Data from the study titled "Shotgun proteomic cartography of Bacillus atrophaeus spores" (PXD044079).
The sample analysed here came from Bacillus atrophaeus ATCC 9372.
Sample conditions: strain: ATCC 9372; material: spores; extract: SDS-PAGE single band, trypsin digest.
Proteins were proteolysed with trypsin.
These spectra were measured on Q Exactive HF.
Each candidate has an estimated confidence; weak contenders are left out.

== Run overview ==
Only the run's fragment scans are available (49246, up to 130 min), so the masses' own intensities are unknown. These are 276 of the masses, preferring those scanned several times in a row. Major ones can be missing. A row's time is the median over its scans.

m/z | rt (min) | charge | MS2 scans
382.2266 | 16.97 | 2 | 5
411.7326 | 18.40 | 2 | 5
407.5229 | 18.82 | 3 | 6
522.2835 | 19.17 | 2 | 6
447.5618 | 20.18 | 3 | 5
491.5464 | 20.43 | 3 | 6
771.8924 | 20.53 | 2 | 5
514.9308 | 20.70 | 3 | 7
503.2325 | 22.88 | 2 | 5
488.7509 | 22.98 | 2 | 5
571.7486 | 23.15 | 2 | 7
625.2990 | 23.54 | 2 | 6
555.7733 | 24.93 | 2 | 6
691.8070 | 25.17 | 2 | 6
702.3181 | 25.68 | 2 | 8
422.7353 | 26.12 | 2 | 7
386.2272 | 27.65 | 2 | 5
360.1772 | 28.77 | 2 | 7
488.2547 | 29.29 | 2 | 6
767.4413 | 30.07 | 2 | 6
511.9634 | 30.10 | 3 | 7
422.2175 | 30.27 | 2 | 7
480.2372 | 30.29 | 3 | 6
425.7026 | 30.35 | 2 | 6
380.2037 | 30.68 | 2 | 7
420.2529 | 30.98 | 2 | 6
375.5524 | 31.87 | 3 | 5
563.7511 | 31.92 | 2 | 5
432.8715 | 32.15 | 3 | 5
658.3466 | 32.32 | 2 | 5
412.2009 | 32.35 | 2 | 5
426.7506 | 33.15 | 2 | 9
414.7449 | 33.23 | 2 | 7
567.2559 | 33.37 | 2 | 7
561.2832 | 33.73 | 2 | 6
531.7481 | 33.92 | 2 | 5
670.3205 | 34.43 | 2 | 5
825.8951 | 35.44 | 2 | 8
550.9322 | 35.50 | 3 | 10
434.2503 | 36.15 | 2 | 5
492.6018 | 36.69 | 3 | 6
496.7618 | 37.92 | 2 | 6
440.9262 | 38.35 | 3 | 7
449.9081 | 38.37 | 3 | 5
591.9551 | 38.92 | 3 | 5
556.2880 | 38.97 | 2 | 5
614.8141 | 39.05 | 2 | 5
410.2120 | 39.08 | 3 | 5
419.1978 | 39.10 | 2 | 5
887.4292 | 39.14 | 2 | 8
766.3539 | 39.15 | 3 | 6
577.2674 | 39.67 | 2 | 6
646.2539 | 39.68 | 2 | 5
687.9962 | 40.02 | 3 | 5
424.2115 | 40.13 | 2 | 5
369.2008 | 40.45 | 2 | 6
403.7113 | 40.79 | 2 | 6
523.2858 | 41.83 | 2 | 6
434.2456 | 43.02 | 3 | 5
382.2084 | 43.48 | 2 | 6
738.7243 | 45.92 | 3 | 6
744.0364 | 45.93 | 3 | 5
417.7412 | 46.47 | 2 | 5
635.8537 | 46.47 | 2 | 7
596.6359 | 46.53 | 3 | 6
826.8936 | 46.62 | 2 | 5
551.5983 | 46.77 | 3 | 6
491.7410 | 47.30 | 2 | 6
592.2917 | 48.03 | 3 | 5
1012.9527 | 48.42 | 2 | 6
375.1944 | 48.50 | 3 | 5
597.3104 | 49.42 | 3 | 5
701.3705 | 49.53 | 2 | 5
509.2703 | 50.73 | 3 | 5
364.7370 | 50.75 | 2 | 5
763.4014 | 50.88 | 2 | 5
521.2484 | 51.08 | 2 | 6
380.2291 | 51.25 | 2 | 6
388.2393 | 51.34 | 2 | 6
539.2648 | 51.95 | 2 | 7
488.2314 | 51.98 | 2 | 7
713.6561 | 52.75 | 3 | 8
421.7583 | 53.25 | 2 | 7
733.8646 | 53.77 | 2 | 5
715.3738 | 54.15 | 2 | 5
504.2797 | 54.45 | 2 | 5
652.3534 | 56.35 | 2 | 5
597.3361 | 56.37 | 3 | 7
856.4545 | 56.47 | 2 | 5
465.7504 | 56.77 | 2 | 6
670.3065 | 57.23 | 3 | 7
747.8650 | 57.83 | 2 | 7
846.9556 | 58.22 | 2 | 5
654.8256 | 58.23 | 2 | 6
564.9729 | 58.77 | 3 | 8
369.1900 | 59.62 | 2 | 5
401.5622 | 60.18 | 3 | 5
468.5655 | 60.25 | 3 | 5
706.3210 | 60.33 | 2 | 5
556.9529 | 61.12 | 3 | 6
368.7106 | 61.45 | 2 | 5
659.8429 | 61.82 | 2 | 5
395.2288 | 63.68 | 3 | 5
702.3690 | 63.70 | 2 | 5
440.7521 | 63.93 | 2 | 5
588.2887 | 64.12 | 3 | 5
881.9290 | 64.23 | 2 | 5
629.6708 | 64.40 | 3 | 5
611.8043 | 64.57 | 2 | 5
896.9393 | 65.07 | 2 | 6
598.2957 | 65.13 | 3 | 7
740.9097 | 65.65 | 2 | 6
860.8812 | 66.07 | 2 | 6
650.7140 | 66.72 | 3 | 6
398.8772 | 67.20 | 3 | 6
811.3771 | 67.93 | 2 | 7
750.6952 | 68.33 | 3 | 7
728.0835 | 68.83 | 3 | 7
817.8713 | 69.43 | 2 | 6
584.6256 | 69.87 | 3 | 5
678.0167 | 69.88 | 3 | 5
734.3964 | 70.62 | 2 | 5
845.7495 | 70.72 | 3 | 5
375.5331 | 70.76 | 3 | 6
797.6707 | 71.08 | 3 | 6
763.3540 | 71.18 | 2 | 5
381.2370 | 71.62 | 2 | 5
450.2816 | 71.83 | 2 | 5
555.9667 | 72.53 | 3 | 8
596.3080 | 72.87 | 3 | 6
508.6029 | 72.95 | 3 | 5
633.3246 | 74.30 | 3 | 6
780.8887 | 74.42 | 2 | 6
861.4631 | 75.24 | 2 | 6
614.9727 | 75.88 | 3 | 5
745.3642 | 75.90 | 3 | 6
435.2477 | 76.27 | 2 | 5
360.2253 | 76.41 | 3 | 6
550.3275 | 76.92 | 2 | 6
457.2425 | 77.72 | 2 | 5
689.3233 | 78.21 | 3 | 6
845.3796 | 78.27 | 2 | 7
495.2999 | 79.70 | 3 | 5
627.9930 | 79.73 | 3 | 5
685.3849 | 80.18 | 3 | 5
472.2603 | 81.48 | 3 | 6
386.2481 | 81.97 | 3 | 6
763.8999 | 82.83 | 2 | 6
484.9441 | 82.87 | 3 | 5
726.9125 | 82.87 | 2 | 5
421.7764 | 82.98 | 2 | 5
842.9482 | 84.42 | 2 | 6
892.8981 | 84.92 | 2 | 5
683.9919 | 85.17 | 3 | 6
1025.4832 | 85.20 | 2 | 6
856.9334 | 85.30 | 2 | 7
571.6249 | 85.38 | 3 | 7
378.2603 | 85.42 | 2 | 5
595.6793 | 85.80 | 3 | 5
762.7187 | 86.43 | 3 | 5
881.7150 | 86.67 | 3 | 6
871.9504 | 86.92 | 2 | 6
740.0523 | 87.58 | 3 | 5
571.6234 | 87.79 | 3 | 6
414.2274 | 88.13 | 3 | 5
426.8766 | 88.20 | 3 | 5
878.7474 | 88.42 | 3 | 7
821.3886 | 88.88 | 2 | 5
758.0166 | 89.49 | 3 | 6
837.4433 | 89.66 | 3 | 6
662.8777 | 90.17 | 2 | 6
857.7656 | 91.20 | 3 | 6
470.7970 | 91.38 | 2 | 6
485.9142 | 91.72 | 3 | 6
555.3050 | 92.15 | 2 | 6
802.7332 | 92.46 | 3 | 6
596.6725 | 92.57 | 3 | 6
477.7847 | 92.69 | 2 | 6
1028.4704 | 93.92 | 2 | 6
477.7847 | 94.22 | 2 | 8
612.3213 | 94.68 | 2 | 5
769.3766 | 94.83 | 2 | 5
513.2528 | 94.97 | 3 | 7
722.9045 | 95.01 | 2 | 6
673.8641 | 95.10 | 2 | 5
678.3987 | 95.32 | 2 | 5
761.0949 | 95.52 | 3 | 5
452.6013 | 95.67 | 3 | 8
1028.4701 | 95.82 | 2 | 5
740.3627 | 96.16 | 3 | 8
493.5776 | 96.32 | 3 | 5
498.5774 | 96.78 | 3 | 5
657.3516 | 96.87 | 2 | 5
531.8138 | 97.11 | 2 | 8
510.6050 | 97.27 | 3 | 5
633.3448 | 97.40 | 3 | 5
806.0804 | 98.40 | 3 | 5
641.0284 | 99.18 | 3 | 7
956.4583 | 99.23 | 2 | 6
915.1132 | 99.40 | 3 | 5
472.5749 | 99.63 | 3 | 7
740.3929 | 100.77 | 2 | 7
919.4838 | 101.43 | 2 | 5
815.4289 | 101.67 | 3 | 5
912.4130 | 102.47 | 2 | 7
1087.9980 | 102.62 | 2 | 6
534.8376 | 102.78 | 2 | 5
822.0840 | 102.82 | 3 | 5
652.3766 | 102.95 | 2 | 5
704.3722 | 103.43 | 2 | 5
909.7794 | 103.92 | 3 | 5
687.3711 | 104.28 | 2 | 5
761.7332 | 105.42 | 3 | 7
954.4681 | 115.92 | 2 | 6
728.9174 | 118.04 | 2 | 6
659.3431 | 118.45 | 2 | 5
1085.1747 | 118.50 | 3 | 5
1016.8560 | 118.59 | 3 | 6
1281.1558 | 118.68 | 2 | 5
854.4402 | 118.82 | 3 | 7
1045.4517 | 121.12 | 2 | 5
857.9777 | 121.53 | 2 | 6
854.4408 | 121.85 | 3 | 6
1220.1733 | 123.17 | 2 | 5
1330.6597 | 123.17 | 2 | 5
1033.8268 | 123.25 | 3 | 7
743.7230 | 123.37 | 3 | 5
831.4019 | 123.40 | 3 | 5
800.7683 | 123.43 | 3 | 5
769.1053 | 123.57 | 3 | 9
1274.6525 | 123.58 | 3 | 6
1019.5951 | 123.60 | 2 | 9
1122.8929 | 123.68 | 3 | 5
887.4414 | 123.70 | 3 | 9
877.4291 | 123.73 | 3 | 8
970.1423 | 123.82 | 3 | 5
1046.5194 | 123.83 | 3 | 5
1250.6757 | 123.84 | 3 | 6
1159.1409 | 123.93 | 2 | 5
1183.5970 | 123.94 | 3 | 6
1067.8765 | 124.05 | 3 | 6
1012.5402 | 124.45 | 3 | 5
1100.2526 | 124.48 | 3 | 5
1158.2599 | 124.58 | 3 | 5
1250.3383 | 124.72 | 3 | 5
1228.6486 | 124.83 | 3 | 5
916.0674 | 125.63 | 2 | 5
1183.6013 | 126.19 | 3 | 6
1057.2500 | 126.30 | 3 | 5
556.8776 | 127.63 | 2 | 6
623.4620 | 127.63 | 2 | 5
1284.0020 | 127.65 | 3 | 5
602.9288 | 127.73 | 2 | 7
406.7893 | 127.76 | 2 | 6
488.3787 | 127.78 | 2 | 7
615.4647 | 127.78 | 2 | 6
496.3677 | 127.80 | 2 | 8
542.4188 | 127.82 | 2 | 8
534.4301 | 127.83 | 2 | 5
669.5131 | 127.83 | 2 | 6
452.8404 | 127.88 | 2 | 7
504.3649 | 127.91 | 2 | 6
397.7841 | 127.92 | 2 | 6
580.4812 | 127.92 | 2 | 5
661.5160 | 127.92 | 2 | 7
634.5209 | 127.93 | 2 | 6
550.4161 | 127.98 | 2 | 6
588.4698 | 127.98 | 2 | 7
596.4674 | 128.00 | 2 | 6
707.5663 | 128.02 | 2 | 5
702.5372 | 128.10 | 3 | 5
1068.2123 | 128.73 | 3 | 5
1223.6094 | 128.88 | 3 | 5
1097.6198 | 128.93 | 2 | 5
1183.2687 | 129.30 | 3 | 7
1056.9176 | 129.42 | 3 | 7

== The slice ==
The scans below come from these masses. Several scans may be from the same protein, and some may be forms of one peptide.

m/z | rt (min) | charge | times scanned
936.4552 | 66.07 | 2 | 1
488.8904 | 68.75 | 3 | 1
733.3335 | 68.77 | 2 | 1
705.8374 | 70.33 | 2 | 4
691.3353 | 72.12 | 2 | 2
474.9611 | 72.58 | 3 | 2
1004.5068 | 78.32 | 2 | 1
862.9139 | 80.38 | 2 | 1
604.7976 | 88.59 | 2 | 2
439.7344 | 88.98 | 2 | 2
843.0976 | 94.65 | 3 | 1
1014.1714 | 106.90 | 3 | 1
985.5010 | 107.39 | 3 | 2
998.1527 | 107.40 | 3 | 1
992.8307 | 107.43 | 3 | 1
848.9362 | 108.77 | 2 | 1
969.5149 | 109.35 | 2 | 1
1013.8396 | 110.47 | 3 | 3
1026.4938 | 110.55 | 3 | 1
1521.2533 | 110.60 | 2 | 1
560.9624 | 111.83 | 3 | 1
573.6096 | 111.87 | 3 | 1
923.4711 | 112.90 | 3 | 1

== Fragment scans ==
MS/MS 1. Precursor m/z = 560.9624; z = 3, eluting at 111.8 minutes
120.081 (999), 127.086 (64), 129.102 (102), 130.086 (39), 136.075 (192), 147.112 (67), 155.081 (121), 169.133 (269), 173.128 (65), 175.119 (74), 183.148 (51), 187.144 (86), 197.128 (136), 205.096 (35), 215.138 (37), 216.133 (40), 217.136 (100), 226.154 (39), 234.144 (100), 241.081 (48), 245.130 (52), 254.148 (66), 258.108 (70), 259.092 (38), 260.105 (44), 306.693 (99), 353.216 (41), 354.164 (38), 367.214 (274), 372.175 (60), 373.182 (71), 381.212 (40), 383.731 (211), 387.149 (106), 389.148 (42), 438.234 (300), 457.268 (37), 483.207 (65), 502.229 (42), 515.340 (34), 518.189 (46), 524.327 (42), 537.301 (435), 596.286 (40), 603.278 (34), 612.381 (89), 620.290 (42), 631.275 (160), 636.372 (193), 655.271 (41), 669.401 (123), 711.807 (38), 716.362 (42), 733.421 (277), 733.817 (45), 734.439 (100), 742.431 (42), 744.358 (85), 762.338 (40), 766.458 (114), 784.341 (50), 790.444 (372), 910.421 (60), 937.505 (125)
Ion assignments:
y1: 147.112
y2: 234.144
y3: 381.212
y4: 438.234
y5: 537.301
y6: 636.372
y7: 733.421
y7++: 367.214
y8: 790.444
y9: 937.505
b2: 245.130
b4: 502.229
b5: 631.275
b6: 744.358
y1-H2O: 129.102
y1-NH3: 130.086
y2-H2O: 216.133
a2: 217.136
a5: 603.278
a6: 716.362
int(GP-CO): 127.086
int(GP): 155.081
int(PV-CO): 169.133
int(PV): 197.128
int(FG): 205.096
int(EE-H2O): 241.081
int(GPV): 254.148
int(QE): 258.108
int(EE): 259.092
int(MQ): 260.105
int(GPVV): 353.216
int(EEI-H2O): 354.164
int(EEI): 372.175
int(QEE): 387.149
int(MQE): 389.148
int(MQEE): 518.189
imm(F): 120.081
Suggested sequence: LMQEEIFGPVVGFSK
Assignment confidence: almost certain

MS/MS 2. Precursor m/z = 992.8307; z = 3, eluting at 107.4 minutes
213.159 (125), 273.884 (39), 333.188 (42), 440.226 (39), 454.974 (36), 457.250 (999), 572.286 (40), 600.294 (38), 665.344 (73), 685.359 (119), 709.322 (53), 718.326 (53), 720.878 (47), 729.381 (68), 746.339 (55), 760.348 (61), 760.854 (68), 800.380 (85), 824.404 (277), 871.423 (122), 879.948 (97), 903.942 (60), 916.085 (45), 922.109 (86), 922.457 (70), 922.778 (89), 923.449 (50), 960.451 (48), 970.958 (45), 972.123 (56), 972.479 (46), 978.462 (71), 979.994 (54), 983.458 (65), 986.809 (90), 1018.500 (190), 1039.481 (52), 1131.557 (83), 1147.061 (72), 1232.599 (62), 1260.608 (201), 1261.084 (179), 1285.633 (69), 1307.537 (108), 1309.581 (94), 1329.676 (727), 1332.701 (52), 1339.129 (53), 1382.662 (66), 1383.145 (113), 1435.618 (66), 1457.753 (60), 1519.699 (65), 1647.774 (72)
Ion assignments:
y4: 457.250
y5: 572.286
y6: 685.359
y7: 800.380
y8: 871.423
y9: 1018.500
y10: 1131.557
y12: 1329.676
y12++: 665.344
y13: 1457.753
y13++: 729.381
y25++: 1339.129
y26++: 1382.662
y26+++: 922.109
b2: 213.159
b8: 709.322
b11: 1039.481
b15: 1519.699
b15++: 760.348
b16: 1647.774
b16++: 824.404
b18++: 923.449
b19++: 979.994
b24++: 1260.608
y4-NH3: 440.226
y13-NH3++: 720.878
precursor-H2O+++: 986.809
b15++ 13C: 760.854
Suggested sequence: LVSGGTGDDSKGYFIKPTIFADLDPNAR and a sodium ion in place of a proton (+21.982 Da), position not fixed by the fragments
Assignment confidence: about even

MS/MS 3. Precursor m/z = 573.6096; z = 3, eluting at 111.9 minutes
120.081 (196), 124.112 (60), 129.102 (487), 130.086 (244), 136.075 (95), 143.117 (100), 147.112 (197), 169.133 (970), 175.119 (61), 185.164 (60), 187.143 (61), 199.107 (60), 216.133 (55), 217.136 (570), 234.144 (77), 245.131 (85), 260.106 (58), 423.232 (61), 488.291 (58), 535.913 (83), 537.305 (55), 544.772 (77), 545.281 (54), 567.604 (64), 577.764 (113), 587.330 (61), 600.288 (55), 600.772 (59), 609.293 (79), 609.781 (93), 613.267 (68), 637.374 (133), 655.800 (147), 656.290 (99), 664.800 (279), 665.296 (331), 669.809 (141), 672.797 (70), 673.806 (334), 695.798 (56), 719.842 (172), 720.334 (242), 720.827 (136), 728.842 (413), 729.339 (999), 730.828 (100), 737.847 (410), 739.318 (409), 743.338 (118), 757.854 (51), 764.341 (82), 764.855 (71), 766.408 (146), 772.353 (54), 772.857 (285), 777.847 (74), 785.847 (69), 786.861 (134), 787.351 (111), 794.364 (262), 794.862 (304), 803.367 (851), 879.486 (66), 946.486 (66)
Relative to scan 1, this peptide measures about 37.94 Da heavier. Shared peaks include scan 1's b2, y1, y2 and y5.
Ion assignments:
y1: 147.112
y2: 234.144
y5: 537.305
y11++: 609.293
y13++: 737.847
y14++: 803.367
y14+++: 535.913
b2: 245.131
y1-H2O: 129.102
y1-NH3: 130.086
y2-H2O: 216.133
y11-H2O++: 600.288
y12-NH3++: 665.296
y13-H2O++: 728.842
y13-NH3++: 729.339
y14-H2O++: 794.364
y14-NH3++: 794.862
a2: 217.136
precursor-H2O+++: 567.604
int(MQ): 260.106
imm(F): 120.081
Suggested sequence: LMQEEIFGPVVGFSK with a calcium ion in place of two protons (+37.947 Da); the site is not settled
Assignment confidence: highly likely

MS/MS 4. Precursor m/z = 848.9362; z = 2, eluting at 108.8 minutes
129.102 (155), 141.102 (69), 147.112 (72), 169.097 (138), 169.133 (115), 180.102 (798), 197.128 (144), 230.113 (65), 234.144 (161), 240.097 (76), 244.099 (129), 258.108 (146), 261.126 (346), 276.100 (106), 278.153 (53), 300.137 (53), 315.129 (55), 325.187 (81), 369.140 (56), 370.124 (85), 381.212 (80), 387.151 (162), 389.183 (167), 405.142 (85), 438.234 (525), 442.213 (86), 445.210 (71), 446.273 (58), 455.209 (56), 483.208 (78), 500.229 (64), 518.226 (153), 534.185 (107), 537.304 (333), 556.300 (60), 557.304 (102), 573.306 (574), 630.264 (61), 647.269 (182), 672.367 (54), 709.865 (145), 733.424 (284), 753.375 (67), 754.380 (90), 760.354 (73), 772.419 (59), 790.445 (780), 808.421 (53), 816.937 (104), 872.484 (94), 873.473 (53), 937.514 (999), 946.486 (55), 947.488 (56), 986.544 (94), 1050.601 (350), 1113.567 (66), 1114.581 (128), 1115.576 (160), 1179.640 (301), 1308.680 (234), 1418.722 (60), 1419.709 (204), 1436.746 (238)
Compared with scan 1, this peptide measures about 15.99 Da heavier. Recurring here: scan 1's y1, y2, y3, y4, y5, y7, y8 and y9. Moved by the same mass: scan 1's b2 to 261.126, b4 to 518.226, b5 to 647.269, b6 to 760.354.
Ion assignments:
y1: 147.112
y2: 234.144
y3: 381.212
y4: 438.234
y5: 537.304
y7: 733.424
y8: 790.445
y9: 937.514
y10: 1050.601
y11: 1179.640
y12: 1308.680
y13: 1436.746
b2: 261.126
b3: 389.183
b4: 518.226
b5: 647.269
b6: 760.354
y1-H2O: 129.102
y13-H2O: 1418.722
y13-NH3: 1419.709
y13-H2O++: 709.865
b2-CH4SO: 197.128
b3-CH4SO: 325.187
precursor-CH4SO++: 816.937
int(QE-CO): 230.113
int(QE-H2O): 240.097
int(QE): 258.108
int(M(+15.99)Q): 276.100
int(QEE-H2O): 369.140
int(QEE): 387.151
int(M(+15.99)QE): 405.142
int(M(+15.99)QEE): 534.185
Suggested sequence: LM(+15.99)QEEIFGPVVGFSK
Assignment confidence: almost certain

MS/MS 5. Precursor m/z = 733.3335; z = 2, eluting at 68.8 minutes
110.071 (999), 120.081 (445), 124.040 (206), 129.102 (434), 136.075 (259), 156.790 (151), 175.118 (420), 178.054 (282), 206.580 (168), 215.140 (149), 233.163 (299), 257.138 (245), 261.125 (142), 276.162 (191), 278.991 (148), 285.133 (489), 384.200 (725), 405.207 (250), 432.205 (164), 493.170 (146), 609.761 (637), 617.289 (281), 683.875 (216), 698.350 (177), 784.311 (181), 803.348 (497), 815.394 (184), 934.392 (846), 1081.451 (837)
Ion assignments:
y1: 175.118
y2: 276.162
y3: 405.207
y5: 617.289
y7: 803.348
y8: 934.392
y9: 1081.451
y10++: 609.761
b3: 384.200
int(FH-CO): 257.138
int(FH): 285.133
imm(H): 110.071
imm(F): 120.081
Suggested sequence: VFHFMGEPDETR picked at isotope +1
Assignment confidence: almost certain

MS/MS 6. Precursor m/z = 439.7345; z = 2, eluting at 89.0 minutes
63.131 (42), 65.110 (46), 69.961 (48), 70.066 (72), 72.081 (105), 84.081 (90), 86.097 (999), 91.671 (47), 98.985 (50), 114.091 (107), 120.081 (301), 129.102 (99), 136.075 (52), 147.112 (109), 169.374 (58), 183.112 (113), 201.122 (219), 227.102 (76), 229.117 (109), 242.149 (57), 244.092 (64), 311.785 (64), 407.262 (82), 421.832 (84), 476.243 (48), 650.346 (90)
Ion assignments:
y1: 147.112
y3: 407.262
y6: 650.346
b2: 229.117
y1-H2O: 129.102
a2: 201.122
int(DAG): 244.092
imm(K-NH3): 84.081
imm(L/I): 86.097
imm(F): 120.081
Suggested sequence: LDAGDFLK
Assignment confidence: highly likely

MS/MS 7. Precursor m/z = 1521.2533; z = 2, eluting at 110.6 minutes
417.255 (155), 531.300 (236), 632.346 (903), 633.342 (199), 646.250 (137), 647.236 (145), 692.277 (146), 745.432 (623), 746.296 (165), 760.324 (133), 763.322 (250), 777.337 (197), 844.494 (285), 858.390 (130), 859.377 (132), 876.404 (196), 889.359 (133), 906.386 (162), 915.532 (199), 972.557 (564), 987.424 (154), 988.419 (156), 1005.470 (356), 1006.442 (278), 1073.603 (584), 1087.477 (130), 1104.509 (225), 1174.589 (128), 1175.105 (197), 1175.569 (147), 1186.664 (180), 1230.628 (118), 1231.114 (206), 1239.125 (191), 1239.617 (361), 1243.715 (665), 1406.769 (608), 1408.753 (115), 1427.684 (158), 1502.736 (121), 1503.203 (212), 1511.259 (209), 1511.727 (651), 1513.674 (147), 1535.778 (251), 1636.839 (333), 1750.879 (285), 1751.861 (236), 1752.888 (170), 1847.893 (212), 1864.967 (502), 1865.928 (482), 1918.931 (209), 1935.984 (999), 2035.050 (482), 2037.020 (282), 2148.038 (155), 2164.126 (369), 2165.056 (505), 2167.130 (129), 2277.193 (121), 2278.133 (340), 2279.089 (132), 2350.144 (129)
Ion assignments:
y3: 417.255
y4: 531.300
y5: 632.346
y6: 745.432
y7: 844.494
y8: 915.532
y9: 972.557
y10: 1073.603
y12: 1243.715
y13: 1406.769
y15: 1636.839
y16: 1750.879
y17: 1864.967
y18: 1935.984
y19: 2035.050
y20: 2164.126
y21: 2277.193
y23++: 1239.125
b6: 692.277
b7: 763.322
b8: 876.404
b9: 1005.470
b10: 1104.509
b11: 1175.569
y17-NH3: 1847.893
y18-NH3: 1918.931
y23-NH3++: 1230.628
b7-NH3: 746.296
b8-H2O: 858.390
b8-NH3: 859.377
b9-H2O: 987.424
b9-NH3: 988.419
b10-NH3: 1087.477
precursor-H2O++: 1511.259
precursor-NH3++: 1511.727
y23++ 13C: 1239.617
Suggested sequence: VSNFDEALEVANNTEYGLTGAVITNNRK picked at isotope +2
Assignment confidence: highly likely

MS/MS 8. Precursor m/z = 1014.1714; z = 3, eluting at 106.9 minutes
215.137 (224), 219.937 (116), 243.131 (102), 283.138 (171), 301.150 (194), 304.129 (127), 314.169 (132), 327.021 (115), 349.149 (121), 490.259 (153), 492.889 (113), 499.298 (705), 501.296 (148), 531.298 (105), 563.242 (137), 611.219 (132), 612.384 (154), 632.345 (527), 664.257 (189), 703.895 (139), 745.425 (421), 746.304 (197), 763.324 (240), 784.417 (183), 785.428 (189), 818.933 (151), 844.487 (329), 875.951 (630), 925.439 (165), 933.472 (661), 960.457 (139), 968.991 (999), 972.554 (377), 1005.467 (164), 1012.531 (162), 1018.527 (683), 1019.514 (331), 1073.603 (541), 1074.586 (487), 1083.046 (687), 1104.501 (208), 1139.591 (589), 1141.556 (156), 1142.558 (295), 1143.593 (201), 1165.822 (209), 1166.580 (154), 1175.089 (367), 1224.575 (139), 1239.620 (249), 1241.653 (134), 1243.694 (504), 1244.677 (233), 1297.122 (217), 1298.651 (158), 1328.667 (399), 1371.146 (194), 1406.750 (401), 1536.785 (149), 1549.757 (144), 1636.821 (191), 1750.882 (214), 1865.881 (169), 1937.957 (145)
Ion assignments:
y4: 531.298
y5: 632.345
y6: 745.425
y7: 844.487
y9: 972.554
y10: 1073.603
y12: 1243.694
y13: 1406.750
y13++: 703.895
y15++: 818.933
y16: 1750.882
y16++: 875.951
y17++: 933.472
y18++: 968.991
y19++: 1018.527
y20++: 1083.046
y21++: 1139.591
y22++: 1175.089
y23++: 1239.620
y24++: 1297.122
b3: 301.150
b5: 563.242
b7: 763.324
b9: 1005.467
b10: 1104.501
y22-NH3++: 1166.580
b3-H2O: 283.138
b7-NH3: 746.304
int(LT): 215.137
int(LE): 243.131
int(EAL): 314.169
int(SNF): 349.149
Suggested sequence: VSNFDEALEVAN(+0.98)NTEYGLTGAVITNNRK
Assignment confidence: highly likely
Alternatives: VSNFDEALEVANN(+0.98)TEYGLTGAVITNNRK, less likely
These differ only in where the modification sits.

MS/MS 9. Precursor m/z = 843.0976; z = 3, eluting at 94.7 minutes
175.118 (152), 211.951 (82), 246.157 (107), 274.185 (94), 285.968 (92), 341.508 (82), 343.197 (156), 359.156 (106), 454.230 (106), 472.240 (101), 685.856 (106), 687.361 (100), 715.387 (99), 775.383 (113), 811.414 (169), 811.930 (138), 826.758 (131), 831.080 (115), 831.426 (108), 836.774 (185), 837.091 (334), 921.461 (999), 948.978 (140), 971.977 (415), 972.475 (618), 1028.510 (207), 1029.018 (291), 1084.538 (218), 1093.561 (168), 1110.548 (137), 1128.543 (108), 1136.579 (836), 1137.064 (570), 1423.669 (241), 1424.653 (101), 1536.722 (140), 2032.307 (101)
Ion assignments:
y13: 1423.669
y17++: 921.461
y18++: 971.977
y19++: 1028.510
y21++: 1136.579
b4: 343.197
b5: 472.240
y20-NH3++: 1084.538
b5-H2O: 454.230
precursor-H2O+++: 837.091
y18++ 13C: 972.475
y19++ 13C: 1029.018
Suggested sequence: AAISELTPAHLGDDAASNVRDLYK
Assignment confidence: highly likely

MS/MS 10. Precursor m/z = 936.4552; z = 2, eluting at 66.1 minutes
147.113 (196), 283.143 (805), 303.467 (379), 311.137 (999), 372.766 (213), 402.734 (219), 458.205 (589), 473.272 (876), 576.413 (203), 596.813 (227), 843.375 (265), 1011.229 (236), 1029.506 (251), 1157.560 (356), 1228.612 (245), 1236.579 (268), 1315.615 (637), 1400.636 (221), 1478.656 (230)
Ion assignments:
y1: 147.113
y4: 473.272
y8: 1029.506
y10: 1157.560
y11: 1228.612
y12: 1315.615
b2: 311.137
b3: 458.205
b11: 1236.579
b13-H2O: 1478.656
a2: 283.143
Suggested sequence: FYFVSAGAHQQYPTQK
Assignment confidence: almost certain

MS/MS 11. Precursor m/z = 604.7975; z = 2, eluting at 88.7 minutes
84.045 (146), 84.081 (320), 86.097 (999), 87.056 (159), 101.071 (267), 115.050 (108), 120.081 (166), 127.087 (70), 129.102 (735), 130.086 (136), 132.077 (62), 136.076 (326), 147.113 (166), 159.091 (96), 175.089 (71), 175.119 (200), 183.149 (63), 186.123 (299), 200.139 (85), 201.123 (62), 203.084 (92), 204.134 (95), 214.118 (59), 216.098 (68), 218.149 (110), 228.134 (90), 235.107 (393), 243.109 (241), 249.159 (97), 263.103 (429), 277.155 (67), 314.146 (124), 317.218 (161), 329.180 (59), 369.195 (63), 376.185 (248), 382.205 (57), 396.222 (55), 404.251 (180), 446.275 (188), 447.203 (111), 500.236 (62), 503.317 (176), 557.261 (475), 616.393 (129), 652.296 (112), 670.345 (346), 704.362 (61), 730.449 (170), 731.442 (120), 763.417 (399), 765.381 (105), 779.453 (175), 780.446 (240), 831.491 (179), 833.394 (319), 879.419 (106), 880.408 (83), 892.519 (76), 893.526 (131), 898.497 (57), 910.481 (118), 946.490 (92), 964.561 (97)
Ion assignments:
y1: 175.119
y3: 369.195
y4: 500.236
y5: 557.261
y6: 670.345
y7: 833.394
y8: 946.490
b2: 263.103
b3: 376.185
b8-H2O: 879.419
a2: 235.107
imm(L/I): 86.097
imm(F): 120.081
imm(Y): 136.076
Suggested sequence: DFLYIGMGHR
Assignment confidence: almost certain
Likely interfering peptide: ASKDSYLNVTNIVSVAK, 3+, precursor 603.66. Ions: y1 147.113, y2 218.149, y3 317.218, y4 404.251, y5 503.317, b6 652.296, y7 730.449, b7 765.381, y8 831.491

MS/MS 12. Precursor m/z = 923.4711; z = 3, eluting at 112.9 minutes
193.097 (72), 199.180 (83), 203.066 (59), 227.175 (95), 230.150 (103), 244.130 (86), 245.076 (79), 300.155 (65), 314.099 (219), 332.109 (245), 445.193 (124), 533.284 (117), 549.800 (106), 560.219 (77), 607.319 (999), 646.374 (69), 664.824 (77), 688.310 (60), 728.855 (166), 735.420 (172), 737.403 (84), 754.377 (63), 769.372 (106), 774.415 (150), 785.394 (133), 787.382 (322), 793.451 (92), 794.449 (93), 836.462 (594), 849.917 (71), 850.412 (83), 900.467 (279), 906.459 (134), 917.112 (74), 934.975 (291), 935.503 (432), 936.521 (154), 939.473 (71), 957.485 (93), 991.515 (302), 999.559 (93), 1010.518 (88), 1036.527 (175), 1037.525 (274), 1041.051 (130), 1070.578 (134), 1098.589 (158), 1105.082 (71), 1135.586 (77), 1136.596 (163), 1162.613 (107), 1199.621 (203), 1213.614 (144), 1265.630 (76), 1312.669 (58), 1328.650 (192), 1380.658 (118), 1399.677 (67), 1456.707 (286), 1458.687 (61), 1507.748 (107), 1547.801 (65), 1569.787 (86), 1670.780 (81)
Ion assignments:
y5: 607.319
y6: 735.420
y7: 836.462
y9: 1098.589
y9++: 549.800
y10: 1213.614
y11: 1328.650
y11++: 664.824
y12: 1399.677
y13: 1456.707
y13++: 728.855
y14: 1569.787
y14++: 785.394
y15++: 849.917
y16++: 906.459
y17++: 934.975
y18++: 991.515
y19++: 1041.051
y20++: 1105.082
y21++: 1162.613
b2: 203.066
b3: 332.109
b4: 445.193
b5: 560.219
b6: 688.310
b7: 787.382
b8: 900.467
b9: 957.485
b10: 1070.578
b11: 1199.621
b3-H2O: 314.099
b7-H2O: 769.372
b9-H2O: 939.473
int(TK): 230.150
int(DK): 244.130
int(GLE): 300.155
y15++ 13C: 850.412
Suggested sequence: DSEIDKVIGLELGADDYVTKPFSTR
Assignment confidence: almost certain
Likely interfering peptide: GYDEDEVNEFLMQVR, 2+, precursor 922.41. Ions: y4 533.284, y5 646.374, y8 1036.527, y9 1135.586

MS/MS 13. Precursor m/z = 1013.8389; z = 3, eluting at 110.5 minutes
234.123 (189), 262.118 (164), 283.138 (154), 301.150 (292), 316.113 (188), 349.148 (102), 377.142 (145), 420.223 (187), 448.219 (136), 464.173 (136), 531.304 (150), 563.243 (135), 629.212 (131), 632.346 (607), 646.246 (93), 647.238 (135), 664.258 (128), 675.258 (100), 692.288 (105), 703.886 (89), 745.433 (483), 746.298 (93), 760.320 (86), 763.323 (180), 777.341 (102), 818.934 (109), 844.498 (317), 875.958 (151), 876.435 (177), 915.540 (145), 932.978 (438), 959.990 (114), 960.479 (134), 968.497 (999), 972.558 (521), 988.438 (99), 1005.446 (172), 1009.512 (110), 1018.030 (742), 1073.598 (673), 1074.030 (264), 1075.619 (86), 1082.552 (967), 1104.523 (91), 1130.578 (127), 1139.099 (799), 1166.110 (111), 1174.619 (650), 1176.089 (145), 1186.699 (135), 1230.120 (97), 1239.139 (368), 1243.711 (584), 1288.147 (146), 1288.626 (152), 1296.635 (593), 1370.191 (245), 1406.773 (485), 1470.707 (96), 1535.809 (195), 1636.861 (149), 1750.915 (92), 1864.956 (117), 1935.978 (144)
Against scan 8, the neutral mass is about 1.00 Da lighter. The peaks in common include scan 8's y9, y10, y12, y13, y13++, y15++, y16 and y16++. Shifted by that mass, divided by the ion's charge: scan 8's y17++ to 932.978, y18++ to 968.497, y19++ to 1018.030, y20++ to 1082.552, y21++ to 1139.099.
Ion assignments:
y4: 531.304
y5: 632.346
y6: 745.433
y7: 844.498
y8: 915.540
y9: 972.558
y10: 1073.598
y11: 1186.699
y12: 1243.711
y13: 1406.773
y13++: 703.886
y14: 1535.809
y15: 1636.861
y15++: 818.934
y16: 1750.915
y16++: 875.958
y17: 1864.956
y17++: 932.978
y18: 1935.978
y18++: 968.497
y19++: 1018.030
y20++: 1082.552
y21++: 1139.099
y22++: 1174.619
y23++: 1239.139
y24++: 1296.635
y25++: 1370.191
y27++: 1470.707
b3: 301.150
b4: 448.219
b5: 563.243
b6: 692.288
b7: 763.323
b9: 1005.446
b10: 1104.523
y18-NH3++: 959.990
y19-NH3++: 1009.512
y20-NH3++: 1074.030
y21-NH3++: 1130.578
y22-NH3++: 1166.110
y23-H2O++: 1230.120
y24-NH3++: 1288.147
b3-H2O: 283.138
b6-NH3: 675.258
b7-NH3: 746.298
b9-NH3: 988.438
a4: 420.223
int(NF-CO): 234.123
int(NF): 262.118
int(DEA): 316.113
int(SNF): 349.148
int(NFD): 377.142
Suggested sequence: VSNFDEALEVANNTEYGLTGAVITNNRK
Assignment confidence: almost certain

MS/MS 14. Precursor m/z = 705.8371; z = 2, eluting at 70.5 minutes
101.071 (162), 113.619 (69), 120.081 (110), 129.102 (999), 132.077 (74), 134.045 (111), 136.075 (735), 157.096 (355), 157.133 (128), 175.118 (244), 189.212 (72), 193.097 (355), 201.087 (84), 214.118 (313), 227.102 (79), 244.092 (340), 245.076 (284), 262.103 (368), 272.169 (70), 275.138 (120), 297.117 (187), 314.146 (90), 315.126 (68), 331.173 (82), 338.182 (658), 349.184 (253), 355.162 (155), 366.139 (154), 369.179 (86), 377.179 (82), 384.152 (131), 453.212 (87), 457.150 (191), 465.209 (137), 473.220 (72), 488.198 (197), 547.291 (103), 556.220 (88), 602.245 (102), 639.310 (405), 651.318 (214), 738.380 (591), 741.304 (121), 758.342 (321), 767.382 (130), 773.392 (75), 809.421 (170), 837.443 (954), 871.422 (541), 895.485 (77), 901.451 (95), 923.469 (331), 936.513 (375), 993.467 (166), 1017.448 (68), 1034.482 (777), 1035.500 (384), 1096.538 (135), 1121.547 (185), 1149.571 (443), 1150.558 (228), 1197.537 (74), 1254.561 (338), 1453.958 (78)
Ion assignments:
y1: 134.045
y2: 262.103
y4: 488.198
y5: 602.245
y6: 758.342
y7: 871.422
y8: 1034.482
y9: 1197.537
y10: 1254.561
b2: 157.096
b3: 214.118
b4: 377.179
b7: 809.421
b8: 923.469
b10: 1149.571
b11++: 639.310
y2-H2O: 244.092
y2-NH3: 245.076
y6-NH3: 741.304
y8-NH3: 1017.448
a2: 129.102
a4: 349.184
int(PE): 227.102
int(PEQ): 355.162
int(GYY): 384.152
imm(Q): 101.071
imm(Y): 136.075
Suggested sequence: GVGYYLRNPEQD
Assignment confidence: almost certain
Likely interfering peptide: EANC(+57.02)VVVSVDYR, 2+, precursor 705.84. Ions: y1 175.118, b2 201.087, b3 315.126, y2 338.182, y7 837.443, y8 936.513, y9 1096.538

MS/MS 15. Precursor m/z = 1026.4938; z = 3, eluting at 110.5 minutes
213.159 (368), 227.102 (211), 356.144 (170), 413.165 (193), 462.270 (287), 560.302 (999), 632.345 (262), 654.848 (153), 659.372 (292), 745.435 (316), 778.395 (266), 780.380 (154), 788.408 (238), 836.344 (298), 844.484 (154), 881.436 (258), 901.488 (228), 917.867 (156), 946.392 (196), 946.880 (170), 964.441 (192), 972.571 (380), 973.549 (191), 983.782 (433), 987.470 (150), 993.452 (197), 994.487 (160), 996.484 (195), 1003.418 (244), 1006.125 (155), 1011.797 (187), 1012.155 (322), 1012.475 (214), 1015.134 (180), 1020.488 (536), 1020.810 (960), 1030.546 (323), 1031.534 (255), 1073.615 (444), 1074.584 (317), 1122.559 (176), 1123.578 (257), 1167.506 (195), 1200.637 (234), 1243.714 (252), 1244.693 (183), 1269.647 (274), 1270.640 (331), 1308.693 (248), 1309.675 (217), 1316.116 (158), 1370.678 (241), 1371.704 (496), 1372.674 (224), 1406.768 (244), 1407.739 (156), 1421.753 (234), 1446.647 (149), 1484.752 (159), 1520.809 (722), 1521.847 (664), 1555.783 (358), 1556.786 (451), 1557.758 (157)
Ion assignments:
y5: 632.345
y6: 745.435
y7: 844.484
y9: 972.571
y10: 1073.615
y12: 1243.714
y13: 1406.768
precursor-H2O+++: 1020.488
precursor-NH3+++: 1020.810
Suggested sequence: VSNFDEALEVANNTEYGLTGAVITNNRK with a potassium ion in place of a proton (+37.956 Da) (unlocalised)
Assignment confidence: about even

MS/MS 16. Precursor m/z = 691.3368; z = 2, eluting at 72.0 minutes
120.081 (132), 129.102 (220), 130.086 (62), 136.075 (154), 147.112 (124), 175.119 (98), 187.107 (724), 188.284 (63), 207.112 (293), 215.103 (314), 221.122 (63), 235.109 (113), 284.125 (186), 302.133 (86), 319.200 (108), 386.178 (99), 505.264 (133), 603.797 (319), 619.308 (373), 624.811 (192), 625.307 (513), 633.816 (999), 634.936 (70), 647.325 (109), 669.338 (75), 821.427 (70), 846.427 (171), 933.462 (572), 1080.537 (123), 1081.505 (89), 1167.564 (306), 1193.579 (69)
Ion assignments:
y1: 147.112
y3: 319.200
y5: 505.264
y6: 619.308
y8: 846.427
y9: 933.462
y10: 1080.537
y11: 1167.564
y12++: 633.816
b2: 215.103
b3: 302.133
y1-H2O: 129.102
y1-NH3: 130.086
y12-H2O++: 624.811
y12-NH3++: 625.307
b3-H2O: 284.125
a2: 187.107
int(SF-CO): 207.112
int(SF): 235.109
imm(F): 120.081
Suggested sequence: DVSFSNLNGETAK
Assignment confidence: almost certain

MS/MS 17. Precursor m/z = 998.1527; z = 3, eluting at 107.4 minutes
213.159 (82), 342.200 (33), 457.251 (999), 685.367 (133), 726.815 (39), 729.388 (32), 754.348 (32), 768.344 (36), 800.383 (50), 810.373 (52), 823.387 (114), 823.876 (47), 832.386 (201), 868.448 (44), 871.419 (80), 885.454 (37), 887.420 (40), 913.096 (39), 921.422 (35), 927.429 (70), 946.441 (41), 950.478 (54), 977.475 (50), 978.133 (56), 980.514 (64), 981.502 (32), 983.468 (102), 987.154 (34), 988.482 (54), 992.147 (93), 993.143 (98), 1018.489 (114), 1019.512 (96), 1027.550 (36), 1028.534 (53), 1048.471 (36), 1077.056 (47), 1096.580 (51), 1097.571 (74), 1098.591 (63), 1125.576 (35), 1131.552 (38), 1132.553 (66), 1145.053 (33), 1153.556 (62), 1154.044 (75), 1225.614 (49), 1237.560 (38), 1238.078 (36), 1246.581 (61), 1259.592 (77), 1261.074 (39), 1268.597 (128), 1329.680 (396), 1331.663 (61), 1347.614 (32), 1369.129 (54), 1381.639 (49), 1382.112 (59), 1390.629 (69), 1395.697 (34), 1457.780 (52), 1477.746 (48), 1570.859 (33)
Ion assignments:
y4: 457.251
y6: 685.367
y7: 800.383
y8: 871.419
y9: 1018.489
y12: 1329.680
y13: 1457.780
y13++: 729.388
y14: 1570.859
y19++: 1077.056
y20++: 1153.556
y26++: 1390.629
y26+++: 927.429
b2: 213.159
b15++: 768.344
b16++: 832.386
b24++: 1268.597
y20-NH3++: 1145.053
y26-H2O++: 1381.639
y26-NH3++: 1382.112
b16-H2O++: 823.387
b16-NH3++: 823.876
b24-H2O++: 1259.592
precursor-H2O+++: 992.147
Suggested sequence: LVSGGTGDDSKGYFIKPTIFADLDPNAR and a potassium ion in place of a proton (+37.956 Da), position not fixed by the fragments
Assignment confidence: about even

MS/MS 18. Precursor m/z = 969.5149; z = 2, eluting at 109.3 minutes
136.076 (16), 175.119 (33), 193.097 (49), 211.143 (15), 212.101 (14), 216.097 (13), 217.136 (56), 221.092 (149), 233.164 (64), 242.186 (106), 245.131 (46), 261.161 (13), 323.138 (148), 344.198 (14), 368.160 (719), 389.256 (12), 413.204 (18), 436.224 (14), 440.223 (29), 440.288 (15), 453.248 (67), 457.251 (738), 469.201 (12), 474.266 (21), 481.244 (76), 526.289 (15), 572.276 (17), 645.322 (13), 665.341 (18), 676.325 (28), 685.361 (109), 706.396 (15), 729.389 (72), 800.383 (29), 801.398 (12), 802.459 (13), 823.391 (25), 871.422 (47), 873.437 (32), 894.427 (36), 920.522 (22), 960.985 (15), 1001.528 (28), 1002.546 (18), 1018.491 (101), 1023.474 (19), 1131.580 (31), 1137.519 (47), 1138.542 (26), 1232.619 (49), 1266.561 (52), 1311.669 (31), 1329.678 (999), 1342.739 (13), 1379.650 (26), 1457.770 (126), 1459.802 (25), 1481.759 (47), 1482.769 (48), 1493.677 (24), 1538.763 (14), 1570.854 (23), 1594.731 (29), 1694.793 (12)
Ion assignments:
y1: 175.119
y4: 457.251
y5: 572.276
y6: 685.361
y7: 800.383
y8: 871.422
y9: 1018.491
y10: 1131.580
y11: 1232.619
y12: 1329.678
y12++: 665.341
y13: 1457.770
y13++: 729.389
y14: 1570.854
b2: 221.092
b3: 368.160
b4: 481.244
b6: 706.396
b8: 920.522
b13: 1481.759
y4-NH3: 440.223
y12-H2O: 1311.669
b16-H2O++: 873.437
a2: 193.097
a4: 453.248
precursor-NH3++: 960.985
int(PN): 212.101
int(FI-CO): 233.164
int(IK): 242.186
int(FI): 261.161
int(FIK): 389.256
int(IKPT): 440.288
int(PTIFAD): 645.322
imm(Y): 136.076
b13 13C: 1482.769
Suggested sequence: GYFIKPTIFADLDPNAR
Assignment confidence: highly likely

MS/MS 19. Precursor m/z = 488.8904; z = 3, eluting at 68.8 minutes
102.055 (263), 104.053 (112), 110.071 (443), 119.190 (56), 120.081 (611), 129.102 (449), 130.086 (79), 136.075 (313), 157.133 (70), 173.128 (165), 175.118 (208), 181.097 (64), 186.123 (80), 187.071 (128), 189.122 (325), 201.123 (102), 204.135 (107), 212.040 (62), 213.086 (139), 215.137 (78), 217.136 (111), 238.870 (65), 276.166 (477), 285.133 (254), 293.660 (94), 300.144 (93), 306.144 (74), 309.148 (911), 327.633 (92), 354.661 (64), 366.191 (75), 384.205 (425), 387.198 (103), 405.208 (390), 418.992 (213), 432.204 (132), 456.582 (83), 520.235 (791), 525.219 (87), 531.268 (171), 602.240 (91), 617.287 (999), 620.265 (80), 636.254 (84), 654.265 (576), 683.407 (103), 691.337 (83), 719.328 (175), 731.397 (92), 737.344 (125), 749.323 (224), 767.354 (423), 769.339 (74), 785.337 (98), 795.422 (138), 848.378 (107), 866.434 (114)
Ion assignments:
y1: 175.118
y2: 276.166
y3: 405.208
y4: 520.235
y5: 617.287
y5++: 309.148
b3: 384.205
b4: 531.268
b6: 719.328
b7: 848.378
y3-H2O: 387.198
y5-H2O++: 300.144
y7-H2O: 785.337
b3-H2O: 366.191
a6: 691.337
int(GE): 187.071
int(PD): 213.086
int(FH): 285.133
int(FHF): 432.204
imm(E): 102.055
imm(M): 104.053
imm(H): 110.071
imm(F): 120.081
Suggested sequence: VFHFMGEPDETR
Assignment confidence: almost certain

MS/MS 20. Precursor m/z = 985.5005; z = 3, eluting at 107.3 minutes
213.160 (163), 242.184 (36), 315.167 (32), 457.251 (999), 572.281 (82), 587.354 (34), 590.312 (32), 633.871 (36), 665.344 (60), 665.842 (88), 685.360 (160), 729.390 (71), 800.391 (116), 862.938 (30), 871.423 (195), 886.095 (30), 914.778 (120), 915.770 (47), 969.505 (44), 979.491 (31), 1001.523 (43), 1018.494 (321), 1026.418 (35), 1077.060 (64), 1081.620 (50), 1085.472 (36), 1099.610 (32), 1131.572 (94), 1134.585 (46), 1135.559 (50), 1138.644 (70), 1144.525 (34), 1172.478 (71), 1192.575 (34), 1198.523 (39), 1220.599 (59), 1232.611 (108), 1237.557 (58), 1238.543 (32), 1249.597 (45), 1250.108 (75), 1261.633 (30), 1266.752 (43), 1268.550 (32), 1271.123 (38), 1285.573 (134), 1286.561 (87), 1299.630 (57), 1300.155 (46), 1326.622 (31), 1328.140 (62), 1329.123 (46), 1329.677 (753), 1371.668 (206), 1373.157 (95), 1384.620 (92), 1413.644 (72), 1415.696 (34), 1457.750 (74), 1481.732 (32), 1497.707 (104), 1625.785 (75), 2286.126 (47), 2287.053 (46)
Relative to scan 18, the neutral mass is about 1016.46 Da heavier. Shared peaks include that scan's y8, y9, y10, y11, y12, y12++, y13 and y13++. Shifted by that mass: scan 18's b2 to 1237.557 (b13 here), b3 to 1384.620 (b14 here), b4 to 1497.707 (b15 here).
Ion assignments:
y4: 457.251
y5: 572.281
y6: 685.360
y7: 800.391
y8: 871.423
y9: 1018.494
y10: 1131.572
y11: 1232.611
y12: 1329.677
y12++: 665.344
y13: 1457.750
y13++: 729.390
y17++: 969.505
y19++: 1077.060
y20++: 1134.585
y22++: 1220.599
y23++: 1271.123
y24++: 1299.630
y25++: 1328.140
y26++: 1371.668
y26+++: 914.778
b2: 213.160
b13: 1237.557
b14: 1384.620
b15: 1497.707
b16: 1625.785
b22++: 1135.559
b24++: 1249.597
precursor-H2O+++: 979.491
int(IK): 242.184
y12++ 13C: 665.842
b24++ 13C: 1250.108
Suggested sequence: LVSGGTGDDSKGYFIKPTIFADLDPNAR
Assignment confidence: almost certain

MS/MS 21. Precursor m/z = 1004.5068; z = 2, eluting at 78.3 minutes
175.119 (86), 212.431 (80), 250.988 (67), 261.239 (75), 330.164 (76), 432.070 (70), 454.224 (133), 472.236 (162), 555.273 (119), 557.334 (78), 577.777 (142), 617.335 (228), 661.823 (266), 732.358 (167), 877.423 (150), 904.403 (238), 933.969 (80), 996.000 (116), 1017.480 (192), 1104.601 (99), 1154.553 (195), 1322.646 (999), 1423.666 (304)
Against scan 9, this peptide measures about 519.27 Da lighter. Shared peaks include scan 9's b5. Moved by the same mass, divided by the ion's charge: that scan's y13 to 904.403 (y9 here), y17++ to 661.823 (y13++ here).
Ion assignments:
y1: 175.119
y6: 617.335
y7: 732.358
y9: 904.403
y10: 1017.480
y11: 1154.553
y11++: 577.777
y13: 1322.646
y13++: 661.823
y14: 1423.666
b5: 472.236
b11: 1104.601
b5-H2O: 454.224
precursor-NH3++: 996.000
int(ISE): 330.164
Suggested sequence: AAISELTPAHLGDDAASNVR
Assignment confidence: highly likely

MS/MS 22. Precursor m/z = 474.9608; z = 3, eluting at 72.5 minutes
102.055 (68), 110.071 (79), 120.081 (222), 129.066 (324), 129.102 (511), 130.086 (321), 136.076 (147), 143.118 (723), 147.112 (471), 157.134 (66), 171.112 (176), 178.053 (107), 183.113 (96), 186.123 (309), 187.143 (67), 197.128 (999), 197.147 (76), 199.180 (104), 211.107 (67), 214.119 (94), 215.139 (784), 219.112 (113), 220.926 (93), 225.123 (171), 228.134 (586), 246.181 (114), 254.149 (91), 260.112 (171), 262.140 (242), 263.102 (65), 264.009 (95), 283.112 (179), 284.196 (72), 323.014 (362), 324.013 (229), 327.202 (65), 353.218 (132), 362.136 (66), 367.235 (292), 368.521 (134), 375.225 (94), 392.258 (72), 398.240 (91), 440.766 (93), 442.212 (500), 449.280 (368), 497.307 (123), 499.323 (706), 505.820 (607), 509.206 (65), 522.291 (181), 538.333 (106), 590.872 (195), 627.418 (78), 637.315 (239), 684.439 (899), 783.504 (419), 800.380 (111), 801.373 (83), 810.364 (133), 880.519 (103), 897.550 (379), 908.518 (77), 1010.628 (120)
Ion assignments:
y1: 147.112
y2: 246.181
y5: 499.323
y6: 627.418
y7: 684.439
y8: 783.504
y8++: 392.258
y9: 897.550
y9++: 449.280
y10: 1010.628
y10++: 505.820
y12++: 590.872
y1-H2O: 129.102
y1-NH3: 130.086
y9-NH3: 880.519
y9-NH3++: 440.766
y10-NH3++: 497.307
b2-H2O: 225.123
a1: 102.055
a2: 215.139
int(IG-CO): 143.118
int(IG): 171.112
int(GK): 186.123
int(NV): 214.119
int(IN): 228.134
int(PGV): 254.149
int(IGI): 284.196
int(INV): 327.202
int(PGVV): 353.218
int(GIIN): 398.240
Suggested sequence: EIGIINVGKPGVVK
Assignment confidence: almost certain

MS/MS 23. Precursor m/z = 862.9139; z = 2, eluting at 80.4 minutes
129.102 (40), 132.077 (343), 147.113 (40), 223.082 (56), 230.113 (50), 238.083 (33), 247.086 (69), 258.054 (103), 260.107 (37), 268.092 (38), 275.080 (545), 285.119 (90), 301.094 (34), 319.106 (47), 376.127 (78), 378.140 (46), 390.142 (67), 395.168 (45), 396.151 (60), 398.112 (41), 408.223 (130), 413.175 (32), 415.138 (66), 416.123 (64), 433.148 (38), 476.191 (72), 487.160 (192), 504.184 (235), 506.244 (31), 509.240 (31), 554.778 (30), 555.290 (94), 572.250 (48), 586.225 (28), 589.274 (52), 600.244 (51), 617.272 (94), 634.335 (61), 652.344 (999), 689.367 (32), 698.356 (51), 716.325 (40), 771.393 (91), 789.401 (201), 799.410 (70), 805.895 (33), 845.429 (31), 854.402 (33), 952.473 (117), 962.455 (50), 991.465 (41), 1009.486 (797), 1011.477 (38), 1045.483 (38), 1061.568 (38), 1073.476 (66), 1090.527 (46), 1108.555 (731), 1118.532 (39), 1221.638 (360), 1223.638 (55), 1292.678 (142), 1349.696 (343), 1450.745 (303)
Ion assignments:
y1: 147.113
y4: 408.223
y5: 555.290
y6: 652.344
y7: 789.401
y8: 952.473
y9: 1009.486
y10: 1108.555
y10++: 554.778
y11: 1221.638
y12: 1292.678
y13: 1349.696
y14: 1450.745
y15++: 805.895
b2: 275.080
b3: 376.127
b4: 433.148
b5: 504.184
b6: 617.272
b10: 1073.476
b14++: 716.325
y1-H2O: 129.102
b2-NH3: 258.054
b4-H2O: 415.138
b4-NH3: 416.123
b5-NH3: 487.160
b6-NH3: 600.244
a2: 247.086
a5: 476.191
a6: 589.274
a10: 1045.483
precursor-NH3++: 854.402
int(TGA): 230.113
int(C(+57.02)TG-H2O): 301.094
int(C(+57.02)TG): 319.106
int(C(+57.02)TGA): 390.142
Suggested sequence: NC(+57.02)TGAIVGYHPFGGFK
Assignment confidence: almost certain

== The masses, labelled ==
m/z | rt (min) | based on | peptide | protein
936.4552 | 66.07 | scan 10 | FYFVSAGAHQQYPTQK | kduI
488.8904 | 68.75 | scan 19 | VFHFMGEPDETR | kduI
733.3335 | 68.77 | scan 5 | VFHFMGEPDETR picked at isotope +1 | kduI
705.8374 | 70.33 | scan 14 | GVGYYLRNPEQD | Transcriptional regulatory protein WalR (A0ABN3ZGA9)
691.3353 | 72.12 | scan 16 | DVSFSNLNGETAK | kduI
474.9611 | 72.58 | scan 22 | EIGIINVGKPGVVK | kduI
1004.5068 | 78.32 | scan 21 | AAISELTPAHLGDDAASNVR | kduI
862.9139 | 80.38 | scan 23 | NC(+57.02)TGAIVGYHPFGGFK | rocA
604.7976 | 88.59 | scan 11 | DFLYIGMGHR | kduI
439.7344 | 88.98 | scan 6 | LDAGDFLK | kduI
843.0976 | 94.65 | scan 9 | AAISELTPAHLGDDAASNVRDLYK | kduI
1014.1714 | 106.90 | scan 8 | VSNFDEALEVAN(+0.98)NTEYGLTGAVITNNRK (site uncertain) | rocA
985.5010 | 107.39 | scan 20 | LVSGGTGDDSKGYFIKPTIFADLDPNAR | rocA
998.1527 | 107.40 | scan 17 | LVSGGTGDDSKGYFIKPTIFADLDPNAR with a potassium ion in place of a proton (+37.956 Da) (unlocalised) (only a guess) | rocA, if the peptide is right
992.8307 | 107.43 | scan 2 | LVSGGTGDDSKGYFIKPTIFADLDPNAR with a sodium ion in place of a proton (+21.982 Da) (unlocalised) (only a guess) | rocA, if the peptide is right
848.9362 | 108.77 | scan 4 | LM(+15.99)QEEIFGPVVGFSK | rocA
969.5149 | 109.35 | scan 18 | GYFIKPTIFADLDPNAR | rocA
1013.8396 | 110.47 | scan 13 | VSNFDEALEVANNTEYGLTGAVITNNRK | rocA
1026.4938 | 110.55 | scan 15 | VSNFDEALEVANNTEYGLTGAVITNNRK + a potassium ion in place of a proton (+37.956 Da) (site open) (only a guess) | rocA, if the peptide is right
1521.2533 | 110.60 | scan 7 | VSNFDEALEVANNTEYGLTGAVITNNRK picked at isotope +2 | rocA
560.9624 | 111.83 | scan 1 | LMQEEIFGPVVGFSK | rocA
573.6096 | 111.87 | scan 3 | LMQEEIFGPVVGFSK with a calcium ion in place of two protons (+37.947 Da) (unlocalised) | rocA
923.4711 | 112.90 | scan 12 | DSEIDKVIGLELGADDYVTKPFSTR | Transcriptional regulatory protein WalR (A0ABN3ZGA9)

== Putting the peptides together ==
- Scans 1, 3, 4, 7, 8, 13, 18, 20 and 23: 5 peptides of 1-pyrroline-5-carboxylate dehydrogenase (rocA, A0ABM5M4L2). These scans cover residues 384-454 and 473-488 of its 515 residues. Scans 2, 15 and 17 may belong here too.
- Scans 5, 6, 9, 10, 11, 16, 19, 21 and 22: 8 peptides of 4-deoxy-L-threo-5-hexosulose-uronate ketol-isomerase (kduI, A0ABM5LXV4). These scans cover residues 59-66, 75-88, 100-162 and 213-224 of its 275 residues.
- Scans 12 and 14: 2 peptides of Transcriptional regulatory protein WalR (BATR1942_18295, A0ABN3ZGA9). These scans cover residues 84-108 and 225-236 of its 236 residues.